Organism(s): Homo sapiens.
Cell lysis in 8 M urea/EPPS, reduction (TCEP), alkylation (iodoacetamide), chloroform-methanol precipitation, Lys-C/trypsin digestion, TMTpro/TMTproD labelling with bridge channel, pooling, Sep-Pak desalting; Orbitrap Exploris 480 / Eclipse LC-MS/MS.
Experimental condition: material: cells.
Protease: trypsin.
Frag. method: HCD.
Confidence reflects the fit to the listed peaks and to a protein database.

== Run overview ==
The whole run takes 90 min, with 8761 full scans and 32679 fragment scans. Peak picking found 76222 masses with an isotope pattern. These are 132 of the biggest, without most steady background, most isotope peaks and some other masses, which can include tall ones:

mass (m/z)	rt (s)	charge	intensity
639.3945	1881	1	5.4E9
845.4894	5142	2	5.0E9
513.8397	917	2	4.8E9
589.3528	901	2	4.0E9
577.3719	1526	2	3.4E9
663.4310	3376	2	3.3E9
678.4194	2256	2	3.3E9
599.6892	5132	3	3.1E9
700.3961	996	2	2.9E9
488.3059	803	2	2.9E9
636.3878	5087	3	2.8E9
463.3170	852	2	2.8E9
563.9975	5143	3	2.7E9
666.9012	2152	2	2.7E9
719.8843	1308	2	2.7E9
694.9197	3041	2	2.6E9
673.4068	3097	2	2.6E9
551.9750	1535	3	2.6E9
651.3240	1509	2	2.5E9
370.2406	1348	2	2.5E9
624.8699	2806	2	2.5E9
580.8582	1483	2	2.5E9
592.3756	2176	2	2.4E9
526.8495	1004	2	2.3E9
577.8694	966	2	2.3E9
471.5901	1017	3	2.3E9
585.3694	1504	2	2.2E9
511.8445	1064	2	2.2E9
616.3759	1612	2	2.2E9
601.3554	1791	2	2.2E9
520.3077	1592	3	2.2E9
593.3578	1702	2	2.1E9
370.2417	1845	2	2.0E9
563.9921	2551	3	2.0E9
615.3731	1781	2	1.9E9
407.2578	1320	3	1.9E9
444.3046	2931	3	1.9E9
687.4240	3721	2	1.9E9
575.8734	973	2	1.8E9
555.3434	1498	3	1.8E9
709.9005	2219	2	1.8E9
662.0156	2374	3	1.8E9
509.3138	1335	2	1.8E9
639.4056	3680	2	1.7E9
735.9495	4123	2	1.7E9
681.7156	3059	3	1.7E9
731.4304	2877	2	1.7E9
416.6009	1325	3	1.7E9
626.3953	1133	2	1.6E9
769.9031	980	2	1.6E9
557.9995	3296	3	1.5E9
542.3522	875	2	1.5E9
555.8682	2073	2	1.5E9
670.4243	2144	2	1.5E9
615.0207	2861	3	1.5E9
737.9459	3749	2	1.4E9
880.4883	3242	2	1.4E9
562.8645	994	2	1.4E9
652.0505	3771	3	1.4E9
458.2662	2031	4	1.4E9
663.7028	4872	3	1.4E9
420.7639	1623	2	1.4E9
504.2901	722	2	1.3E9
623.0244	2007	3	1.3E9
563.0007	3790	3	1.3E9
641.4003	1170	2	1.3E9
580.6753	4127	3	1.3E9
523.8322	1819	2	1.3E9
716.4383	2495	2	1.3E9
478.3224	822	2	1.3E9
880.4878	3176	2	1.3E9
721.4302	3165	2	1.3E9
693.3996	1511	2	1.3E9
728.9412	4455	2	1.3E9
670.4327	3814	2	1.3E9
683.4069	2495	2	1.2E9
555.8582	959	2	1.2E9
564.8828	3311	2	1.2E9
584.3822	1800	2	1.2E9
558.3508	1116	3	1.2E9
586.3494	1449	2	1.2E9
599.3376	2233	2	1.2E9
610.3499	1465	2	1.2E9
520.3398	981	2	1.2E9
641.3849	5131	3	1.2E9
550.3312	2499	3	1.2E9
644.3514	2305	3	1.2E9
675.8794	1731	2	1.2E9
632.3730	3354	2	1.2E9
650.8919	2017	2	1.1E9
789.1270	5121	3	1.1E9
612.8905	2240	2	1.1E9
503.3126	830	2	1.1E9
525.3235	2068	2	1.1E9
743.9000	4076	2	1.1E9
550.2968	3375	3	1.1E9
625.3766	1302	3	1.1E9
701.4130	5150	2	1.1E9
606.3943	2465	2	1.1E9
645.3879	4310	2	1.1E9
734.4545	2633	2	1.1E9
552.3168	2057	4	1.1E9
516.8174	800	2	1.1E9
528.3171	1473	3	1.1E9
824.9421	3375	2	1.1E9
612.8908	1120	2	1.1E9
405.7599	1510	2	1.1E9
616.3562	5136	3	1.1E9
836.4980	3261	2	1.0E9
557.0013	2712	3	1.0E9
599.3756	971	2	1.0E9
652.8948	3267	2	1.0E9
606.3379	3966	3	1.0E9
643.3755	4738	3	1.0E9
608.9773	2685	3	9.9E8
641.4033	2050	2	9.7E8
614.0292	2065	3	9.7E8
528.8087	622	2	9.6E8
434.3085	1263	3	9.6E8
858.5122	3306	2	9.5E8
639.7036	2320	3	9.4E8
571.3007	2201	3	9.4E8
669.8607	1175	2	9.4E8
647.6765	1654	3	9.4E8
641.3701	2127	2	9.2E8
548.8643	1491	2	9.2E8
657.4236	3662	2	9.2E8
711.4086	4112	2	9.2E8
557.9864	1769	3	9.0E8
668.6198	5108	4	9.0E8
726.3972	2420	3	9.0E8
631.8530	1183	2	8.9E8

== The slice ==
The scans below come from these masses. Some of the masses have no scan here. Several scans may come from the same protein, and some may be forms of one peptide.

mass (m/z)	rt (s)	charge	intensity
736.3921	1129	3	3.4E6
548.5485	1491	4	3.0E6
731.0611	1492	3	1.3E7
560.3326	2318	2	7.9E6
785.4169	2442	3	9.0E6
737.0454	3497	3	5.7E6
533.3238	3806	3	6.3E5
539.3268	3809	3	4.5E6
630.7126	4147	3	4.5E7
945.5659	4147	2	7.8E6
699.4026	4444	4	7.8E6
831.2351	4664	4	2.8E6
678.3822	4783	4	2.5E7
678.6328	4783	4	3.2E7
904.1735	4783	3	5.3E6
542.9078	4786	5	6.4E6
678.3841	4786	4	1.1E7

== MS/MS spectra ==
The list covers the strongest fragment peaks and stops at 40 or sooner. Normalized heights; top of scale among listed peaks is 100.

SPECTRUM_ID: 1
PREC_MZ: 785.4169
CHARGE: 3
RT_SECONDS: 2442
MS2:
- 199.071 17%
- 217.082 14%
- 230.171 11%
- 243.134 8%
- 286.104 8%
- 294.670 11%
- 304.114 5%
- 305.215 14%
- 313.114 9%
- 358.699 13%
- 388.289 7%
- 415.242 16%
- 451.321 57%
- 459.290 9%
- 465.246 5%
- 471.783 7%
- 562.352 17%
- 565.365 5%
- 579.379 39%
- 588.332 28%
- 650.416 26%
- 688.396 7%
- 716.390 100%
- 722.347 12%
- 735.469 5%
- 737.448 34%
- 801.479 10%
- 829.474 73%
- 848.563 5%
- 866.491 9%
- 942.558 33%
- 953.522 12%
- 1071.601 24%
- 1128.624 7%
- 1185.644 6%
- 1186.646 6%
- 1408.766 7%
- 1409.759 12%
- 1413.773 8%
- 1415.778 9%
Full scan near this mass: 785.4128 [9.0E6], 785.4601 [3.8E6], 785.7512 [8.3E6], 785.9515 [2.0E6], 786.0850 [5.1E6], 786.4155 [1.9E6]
Sequences that fit:
1. [+304.2071]-PGEQILEGGSESESAQK[+304.2071], 99%
Annotation:
451.32: y1
579.38: y2
650.42: y3
737.45: y4
866.49: y5
953.52: y6
459.29: b2
588.33: b3
716.39: b4
829.47: b5
942.56: b6
1071.60: b7
1128.62: b8
1185.64: b9
562.35: y2-NH3
688.40: a4
801.48: a5
199.07: internal-SE-H2O
217.08: internal-SE
243.13: internal-LE
286.10: internal-SES-H2O
304.11: internal-SES
305.22: whole tag
1186.65: b9 isotope

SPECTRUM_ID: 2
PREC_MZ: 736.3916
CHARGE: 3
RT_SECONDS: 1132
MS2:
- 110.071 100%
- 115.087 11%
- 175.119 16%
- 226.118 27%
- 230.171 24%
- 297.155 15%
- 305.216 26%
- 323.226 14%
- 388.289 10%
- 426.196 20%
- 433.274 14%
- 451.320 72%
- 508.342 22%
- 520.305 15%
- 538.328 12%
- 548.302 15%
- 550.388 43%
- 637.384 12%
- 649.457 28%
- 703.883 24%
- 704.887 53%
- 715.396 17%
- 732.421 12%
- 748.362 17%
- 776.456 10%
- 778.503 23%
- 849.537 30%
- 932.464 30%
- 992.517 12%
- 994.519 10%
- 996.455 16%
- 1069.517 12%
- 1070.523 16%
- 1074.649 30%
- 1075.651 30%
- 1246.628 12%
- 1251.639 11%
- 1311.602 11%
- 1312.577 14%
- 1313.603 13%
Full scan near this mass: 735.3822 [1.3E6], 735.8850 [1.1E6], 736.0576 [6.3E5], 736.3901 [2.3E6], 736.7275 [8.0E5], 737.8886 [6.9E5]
Sequences that fit:
1. [+304.2071]-QDM[+15.9949]ATEHPQAEVVK[+304.2071], 99%
Annotation:
451.32: y1
550.39: y2
649.46: y3
778.50: y4
849.54: y5
1074.65: y7
433.27: b1
548.30: b2
996.46: b6
748.36: b4-H2O
932.46: b6-CH4SO
1069.52: b7-CH4SO
520.31: a2
226.12: internal-PQ
297.16: internal-PQA
426.20: internal-PQAE
110.07: H immonium
305.22: whole tag
1070.52: b7-CH4SO isotope
1075.65: y7 isotope

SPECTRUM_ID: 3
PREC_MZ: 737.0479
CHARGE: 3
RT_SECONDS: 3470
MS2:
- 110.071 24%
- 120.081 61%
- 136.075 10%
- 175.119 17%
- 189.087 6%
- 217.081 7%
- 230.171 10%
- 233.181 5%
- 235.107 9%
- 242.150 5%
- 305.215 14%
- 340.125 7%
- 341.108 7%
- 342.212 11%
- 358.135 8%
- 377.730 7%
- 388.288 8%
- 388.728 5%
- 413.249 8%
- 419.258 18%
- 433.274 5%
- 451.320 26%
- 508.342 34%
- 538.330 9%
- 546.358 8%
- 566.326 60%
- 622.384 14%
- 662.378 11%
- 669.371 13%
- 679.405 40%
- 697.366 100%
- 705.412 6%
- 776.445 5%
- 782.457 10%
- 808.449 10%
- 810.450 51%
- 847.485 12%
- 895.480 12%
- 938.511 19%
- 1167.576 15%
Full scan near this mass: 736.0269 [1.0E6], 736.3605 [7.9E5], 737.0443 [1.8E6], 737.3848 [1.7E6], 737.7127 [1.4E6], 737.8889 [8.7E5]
Sequences that fit:
1. [+304.2071]-NFMIQGGDFSEGNGK[+304.2071], 99%
Annotation:
451.32: y1
508.34: y2
622.38: y3
679.41: y4
808.45: y5
895.48: y6
419.26: b1
566.33: b2
697.37: b3
810.45: b4
938.51: b5
1167.58: b8
662.38: y4-NH3
538.33: a2
669.37: a3
782.46: a4
189.09: internal-SE-CO
217.08: internal-SE
235.11: internal-FS
242.15: internal-IQ
358.14: internal-QGGD
120.08: F immonium
305.22: whole tag

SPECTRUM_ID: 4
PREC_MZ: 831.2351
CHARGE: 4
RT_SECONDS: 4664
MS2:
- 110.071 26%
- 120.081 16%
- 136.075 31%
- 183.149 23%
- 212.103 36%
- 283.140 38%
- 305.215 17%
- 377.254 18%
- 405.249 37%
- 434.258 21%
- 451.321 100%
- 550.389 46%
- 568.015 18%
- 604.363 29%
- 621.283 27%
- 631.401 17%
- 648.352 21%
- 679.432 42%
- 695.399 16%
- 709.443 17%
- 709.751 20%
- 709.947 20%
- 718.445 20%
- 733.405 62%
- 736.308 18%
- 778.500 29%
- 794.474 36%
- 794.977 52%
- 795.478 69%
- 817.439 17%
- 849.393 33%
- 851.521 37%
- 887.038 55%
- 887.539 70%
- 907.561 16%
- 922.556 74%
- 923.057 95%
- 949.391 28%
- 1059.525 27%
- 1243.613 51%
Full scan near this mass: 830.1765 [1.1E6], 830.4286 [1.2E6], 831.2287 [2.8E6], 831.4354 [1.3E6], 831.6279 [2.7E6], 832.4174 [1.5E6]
Sequences that fit:
1. [+304.2071]-WK[+304.2071]PLQGVGNLAAPNAATSSAVEVK[+304.2071] selected as M+1, 85%
Annotation:
451.32: y1
550.39: y2
679.43: y3
778.50: y4
631.40: b5²⁺
709.44: b7²⁺
794.98: b9²⁺
851.52: b10²⁺
887.04: b11²⁺
922.56: b12²⁺
283.14: internal-APN
305.22: whole tag
709.95: b7²⁺ isotope
795.48: b9²⁺ isotope
887.54: b11²⁺ isotope
923.06: b12²⁺ isotope

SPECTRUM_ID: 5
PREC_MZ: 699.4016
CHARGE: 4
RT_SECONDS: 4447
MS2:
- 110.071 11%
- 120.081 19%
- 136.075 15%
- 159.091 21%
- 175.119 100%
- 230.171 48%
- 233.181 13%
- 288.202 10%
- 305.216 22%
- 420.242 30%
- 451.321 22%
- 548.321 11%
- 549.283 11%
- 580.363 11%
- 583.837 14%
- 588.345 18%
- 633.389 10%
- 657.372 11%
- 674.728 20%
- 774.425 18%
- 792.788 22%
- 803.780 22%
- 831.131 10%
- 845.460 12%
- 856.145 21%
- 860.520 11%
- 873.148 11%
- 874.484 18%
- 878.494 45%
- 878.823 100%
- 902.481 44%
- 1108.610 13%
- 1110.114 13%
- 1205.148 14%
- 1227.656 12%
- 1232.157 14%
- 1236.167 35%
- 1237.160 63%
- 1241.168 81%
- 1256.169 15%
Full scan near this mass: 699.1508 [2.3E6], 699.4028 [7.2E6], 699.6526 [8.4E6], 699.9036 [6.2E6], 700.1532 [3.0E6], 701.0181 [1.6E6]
Sequences that fit:
1. [+304.2071]-DEGGK[+304.2071]AFFK[+304.2071]GAWSNVLR, 99%
Annotation:
175.12: y1
288.20: y2
588.35: y5
774.43: y6
845.46: y7
902.48: y8
420.24: b1
549.28: b2
548.32: b5²⁺
583.84: b6²⁺
657.37: b7²⁺
120.08: F immonium
159.09: W immonium
305.22: whole tag

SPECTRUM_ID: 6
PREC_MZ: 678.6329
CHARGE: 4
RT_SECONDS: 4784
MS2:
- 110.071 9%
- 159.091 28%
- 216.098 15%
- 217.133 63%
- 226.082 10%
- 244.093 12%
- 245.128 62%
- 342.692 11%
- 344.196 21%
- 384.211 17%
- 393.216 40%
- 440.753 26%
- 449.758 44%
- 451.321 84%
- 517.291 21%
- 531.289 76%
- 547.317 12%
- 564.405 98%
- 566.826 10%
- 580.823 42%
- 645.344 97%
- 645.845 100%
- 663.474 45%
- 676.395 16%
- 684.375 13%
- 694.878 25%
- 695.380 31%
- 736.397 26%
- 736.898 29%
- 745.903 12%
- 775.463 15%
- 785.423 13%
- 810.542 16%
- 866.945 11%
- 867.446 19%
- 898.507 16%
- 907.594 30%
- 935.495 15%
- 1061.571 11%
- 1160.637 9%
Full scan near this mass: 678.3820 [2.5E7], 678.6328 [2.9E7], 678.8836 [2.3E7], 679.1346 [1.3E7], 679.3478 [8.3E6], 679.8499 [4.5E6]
Sequences that fit:
1. [+304.2071]-NQHTLYVEVTNEAPFVLK[+304.2071] selected as M+1, 98%
Annotation:
451.32: y1
564.41: y2
663.47: y3
810.54: y4
907.59: y5
547.32: b2
684.38: b3
342.69: b3²⁺
785.42: b4
393.22: b4²⁺
898.51: b5
449.76: b5²⁺
1061.57: b6
531.29: b6²⁺
1160.64: b7
580.82: b7²⁺
645.34: b8²⁺
694.88: b9²⁺
866.95: b12²⁺
384.21: b4-H2O²⁺
440.75: b5-H2O²⁺
736.40: b10-H2O²⁺
216.10: internal-TN
217.13: internal-PF-CO
226.08: internal-NE-H2O
244.09: internal-NE
245.13: internal-PF
344.20: internal-PFV
110.07: H immonium
645.85: b8²⁺ isotope
695.38: b9²⁺ isotope
736.90: b10-H2O²⁺ isotope
867.45: b12²⁺ isotope

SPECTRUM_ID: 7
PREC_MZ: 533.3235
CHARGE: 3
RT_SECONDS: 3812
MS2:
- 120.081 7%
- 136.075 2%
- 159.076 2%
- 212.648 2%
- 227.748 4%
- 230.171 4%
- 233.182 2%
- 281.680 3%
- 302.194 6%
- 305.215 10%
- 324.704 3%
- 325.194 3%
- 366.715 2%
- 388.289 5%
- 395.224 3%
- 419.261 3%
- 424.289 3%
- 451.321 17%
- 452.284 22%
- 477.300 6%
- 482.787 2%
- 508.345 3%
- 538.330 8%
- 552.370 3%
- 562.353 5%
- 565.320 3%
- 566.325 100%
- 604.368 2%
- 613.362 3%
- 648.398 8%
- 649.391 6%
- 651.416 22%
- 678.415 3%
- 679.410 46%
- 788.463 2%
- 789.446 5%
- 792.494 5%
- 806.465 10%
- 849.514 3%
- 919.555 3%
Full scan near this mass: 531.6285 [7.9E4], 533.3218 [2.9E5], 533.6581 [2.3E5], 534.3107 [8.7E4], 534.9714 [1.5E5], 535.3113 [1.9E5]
Sequences that fit:
1. [+304.2071]-FNILGT[-18.0106]NTK[+304.2071], 65%
2. [+304.2071]-FNILGTNT[-18.0106]K[+304.2071], 20%
Annotation (best match):
451.32: y1
552.37: y2
806.47: y5
919.56: y6
452.28: b1
566.33: b2
679.41: b3
792.49: b4
849.51: b5
648.40: y3-H2O
649.39: y3-NH3
324.70: y3-H2O²⁺
325.19: y3-NH3²⁺
366.72: y4-NH3²⁺
788.46: y5-H2O
789.45: y5-NH3
395.22: y5-NH3²⁺
424.29: a1
538.33: a2
651.42: a3
120.08: F immonium
305.22: whole tag

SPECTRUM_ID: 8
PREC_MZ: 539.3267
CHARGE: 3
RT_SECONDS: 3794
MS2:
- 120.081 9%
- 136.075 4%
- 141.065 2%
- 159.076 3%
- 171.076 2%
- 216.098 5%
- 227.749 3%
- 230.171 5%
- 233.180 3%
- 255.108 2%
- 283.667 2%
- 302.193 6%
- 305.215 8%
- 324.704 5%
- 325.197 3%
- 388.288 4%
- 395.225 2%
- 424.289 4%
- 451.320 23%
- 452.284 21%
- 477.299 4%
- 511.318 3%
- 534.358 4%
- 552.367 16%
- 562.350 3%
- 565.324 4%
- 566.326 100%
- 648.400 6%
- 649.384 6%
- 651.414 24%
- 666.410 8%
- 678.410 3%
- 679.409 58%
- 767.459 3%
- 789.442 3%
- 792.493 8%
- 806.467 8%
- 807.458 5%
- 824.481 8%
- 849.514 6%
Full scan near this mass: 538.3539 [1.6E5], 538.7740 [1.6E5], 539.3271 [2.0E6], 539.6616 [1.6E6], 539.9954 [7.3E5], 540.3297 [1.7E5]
Sequences that fit:
1. [+304.2071]-FNILGTNTK[+304.2071], 99%
Annotation:
451.32: y1
552.37: y2
666.41: y3
767.46: y4
824.48: y5
452.28: b1
566.33: b2
679.41: b3
792.49: b4
849.51: b5
534.36: y2-H2O
648.40: y3-H2O
649.38: y3-NH3
324.70: y3-H2O²⁺
325.20: y3-NH3²⁺
806.47: y5-H2O
807.46: y5-NH3
424.29: a1
651.41: a3
141.07: internal-GT-H2O
159.08: internal-GT
216.10: internal-TN
120.08: F immonium
305.22: whole tag

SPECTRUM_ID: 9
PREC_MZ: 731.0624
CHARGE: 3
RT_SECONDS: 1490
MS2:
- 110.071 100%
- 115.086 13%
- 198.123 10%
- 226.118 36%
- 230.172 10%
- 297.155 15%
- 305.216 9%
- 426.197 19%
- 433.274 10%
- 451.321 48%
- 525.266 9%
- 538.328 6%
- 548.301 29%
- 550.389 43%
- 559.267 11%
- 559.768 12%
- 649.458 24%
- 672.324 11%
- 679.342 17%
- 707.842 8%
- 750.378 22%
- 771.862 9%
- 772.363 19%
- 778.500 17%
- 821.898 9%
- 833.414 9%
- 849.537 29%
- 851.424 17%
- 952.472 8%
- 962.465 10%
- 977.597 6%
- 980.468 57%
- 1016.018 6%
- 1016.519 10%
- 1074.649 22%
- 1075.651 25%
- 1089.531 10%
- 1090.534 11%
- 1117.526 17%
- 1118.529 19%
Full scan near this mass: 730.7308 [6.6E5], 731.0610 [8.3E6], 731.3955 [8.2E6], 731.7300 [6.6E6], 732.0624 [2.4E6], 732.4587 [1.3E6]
Against scan 2, the neutral mass is about 15.99 Da lighter. The peaks in common include that scan's b1, b2, y1, y2, y3, y4, y5 and y7. Shifted by that mass: that scan's b6 to 980.47.
Sequences that fit:
1. [+304.2071]-QDMATEHPQAEVVK[+304.2071], 99%
Annotation:
451.32: y1
550.39: y2
649.46: y3
778.50: y4
849.54: y5
977.60: y6
1074.65: y7
433.27: b1
548.30: b2
679.34: b3
750.38: b4
851.42: b5
980.47: b6
1117.53: b7
559.27: b7²⁺
771.86: b11²⁺
833.41: b5-H2O
962.47: b6-H2O
952.47: a6
1089.53: a7
198.12: internal-PQ-CO
226.12: internal-PQ
297.16: internal-PQA
426.20: internal-PQAE
525.27: internal-PQAEV
110.07: H immonium
305.22: whole tag
559.77: b7²⁺ isotope
1075.65: y7 isotope
1090.53: a7 isotope
1118.53: b7 isotope

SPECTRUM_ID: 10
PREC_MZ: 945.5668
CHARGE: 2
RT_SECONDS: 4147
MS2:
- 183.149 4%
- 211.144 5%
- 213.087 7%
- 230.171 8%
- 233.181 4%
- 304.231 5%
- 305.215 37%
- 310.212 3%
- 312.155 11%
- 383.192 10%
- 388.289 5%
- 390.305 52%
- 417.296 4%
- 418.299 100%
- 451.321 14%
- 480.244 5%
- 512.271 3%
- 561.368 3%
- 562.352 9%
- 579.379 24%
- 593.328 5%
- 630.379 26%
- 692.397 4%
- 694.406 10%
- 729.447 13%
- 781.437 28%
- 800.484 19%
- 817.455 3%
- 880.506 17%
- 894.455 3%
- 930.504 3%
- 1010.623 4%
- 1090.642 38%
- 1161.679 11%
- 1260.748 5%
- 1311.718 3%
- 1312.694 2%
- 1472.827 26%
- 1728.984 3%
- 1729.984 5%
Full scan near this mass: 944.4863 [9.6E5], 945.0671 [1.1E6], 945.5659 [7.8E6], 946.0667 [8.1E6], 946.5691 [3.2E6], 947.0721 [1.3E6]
Sequences that fit:
1. [+304.2071]-IPDVAPIVSDQK[+304.2071], 99%
Annotation:
451.32: y1
579.38: y2
694.41: y3
781.44: y4
880.51: y5
1090.64: y7
1161.68: y8
1260.75: y9
1472.83: y11
418.30: b1
630.38: b3
729.45: b4
800.48: b5
1010.62: b7
561.37: y2-H2O
562.35: y2-NH3
390.31: a1
183.15: internal-PI-CO
211.14: internal-PI
213.09: internal-PD
310.21: internal-PIV
312.16: internal-PDV
383.19: internal-PDVA
480.24: internal-PDVAP
512.27: internal-PIVSD
593.33: internal-PDVAPI
305.22: whole tag

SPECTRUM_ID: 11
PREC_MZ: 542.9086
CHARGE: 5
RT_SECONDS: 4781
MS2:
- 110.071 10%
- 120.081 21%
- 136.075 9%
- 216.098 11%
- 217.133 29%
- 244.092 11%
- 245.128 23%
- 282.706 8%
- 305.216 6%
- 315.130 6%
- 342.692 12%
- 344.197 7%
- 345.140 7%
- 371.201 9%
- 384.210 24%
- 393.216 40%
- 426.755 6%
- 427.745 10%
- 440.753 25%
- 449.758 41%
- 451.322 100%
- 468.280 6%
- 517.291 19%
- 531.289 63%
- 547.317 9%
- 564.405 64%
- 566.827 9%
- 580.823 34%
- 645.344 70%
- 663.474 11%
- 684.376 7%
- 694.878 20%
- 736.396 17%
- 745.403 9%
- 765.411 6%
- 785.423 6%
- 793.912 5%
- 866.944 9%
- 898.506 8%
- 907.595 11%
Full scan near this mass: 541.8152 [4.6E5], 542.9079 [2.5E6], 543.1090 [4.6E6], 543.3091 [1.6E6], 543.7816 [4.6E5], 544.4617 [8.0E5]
Sequences that fit:
1. [+304.2071]-NQHTLYVEVTNEAPFVLK[+304.2071], 99%
Annotation:
451.32: y1
564.41: y2
282.71: y2²⁺
663.47: y3
907.60: y5
547.32: b2
684.38: b3
342.69: b3²⁺
785.42: b4
393.22: b4²⁺
898.51: b5
449.76: b5²⁺
531.29: b6²⁺
580.82: b7²⁺
645.34: b8²⁺
694.88: b9²⁺
745.40: b10²⁺
866.94: b12²⁺
384.21: b4-H2O²⁺
440.75: b5-H2O²⁺
736.40: b10-H2O²⁺
793.91: b11-NH3²⁺
216.10: internal-TN
217.13: internal-PF-CO
244.09: internal-NE
245.13: internal-PF
315.13: internal-NEA
344.20: internal-PFV
345.14: internal-TNE
110.07: H immonium
120.08: F immonium
136.08: Y immonium
305.22: whole tag

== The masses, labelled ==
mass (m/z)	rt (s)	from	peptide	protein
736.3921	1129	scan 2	[+304.2071]-QDM[+15.9949]ATEHPQAEVVK[+304.2071]	NKTR
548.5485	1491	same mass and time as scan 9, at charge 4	[+304.2071]-QDMATEHPQAEVVK[+304.2071]	NKTR
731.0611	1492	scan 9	[+304.2071]-QDMATEHPQAEVVK[+304.2071]	NKTR
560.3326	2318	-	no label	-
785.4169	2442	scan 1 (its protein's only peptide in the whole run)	[+304.2071]-PGEQILEGGSESESAQK[+304.2071]	MIA3 (rests on one peptide)
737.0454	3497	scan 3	[+304.2071]-NFMIQGGDFSEGNGK[+304.2071]	NKTR
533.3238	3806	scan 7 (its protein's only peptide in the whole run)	[+304.2071]-FNILGT[-18.0106]NTK[+304.2071] (site uncertain)	STAT3 (rests on one peptide)
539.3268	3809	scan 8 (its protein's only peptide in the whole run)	[+304.2071]-FNILGTNTK[+304.2071]	STAT3 (rests on one peptide)
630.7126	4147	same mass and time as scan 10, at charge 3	[+304.2071]-IPDVAPIVSDQK[+304.2071]	NKTR
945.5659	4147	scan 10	[+304.2071]-IPDVAPIVSDQK[+304.2071]	NKTR
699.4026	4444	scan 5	[+304.2071]-DEGGK[+304.2071]AFFK[+304.2071]GAWSNVLR	SLC25A5 (or a close relative)
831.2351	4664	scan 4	[+304.2071]-WK[+304.2071]PLQGVGNLAAPNAATSSAVEVK[+304.2071] selected as M+1	NKTR
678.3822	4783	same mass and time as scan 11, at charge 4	[+304.2071]-NQHTLYVEVTNEAPFVLK[+304.2071]	CDH3
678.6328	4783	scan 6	[+304.2071]-NQHTLYVEVTNEAPFVLK[+304.2071] selected as M+1	CDH3
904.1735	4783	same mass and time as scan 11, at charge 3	[+304.2071]-NQHTLYVEVTNEAPFVLK[+304.2071]	CDH3
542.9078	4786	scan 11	[+304.2071]-NQHTLYVEVTNEAPFVLK[+304.2071]	CDH3
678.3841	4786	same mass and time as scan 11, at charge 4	[+304.2071]-NQHTLYVEVTNEAPFVLK[+304.2071]	CDH3

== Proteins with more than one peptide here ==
- Scans 2, 3, 4, 9 and 10: 4 peptides of NK-tumor recognition protein (NKTR, P30414). These scans cover residues 70-84, 312-323, 1164-1177 and 1226-1249 of its 1462 residues.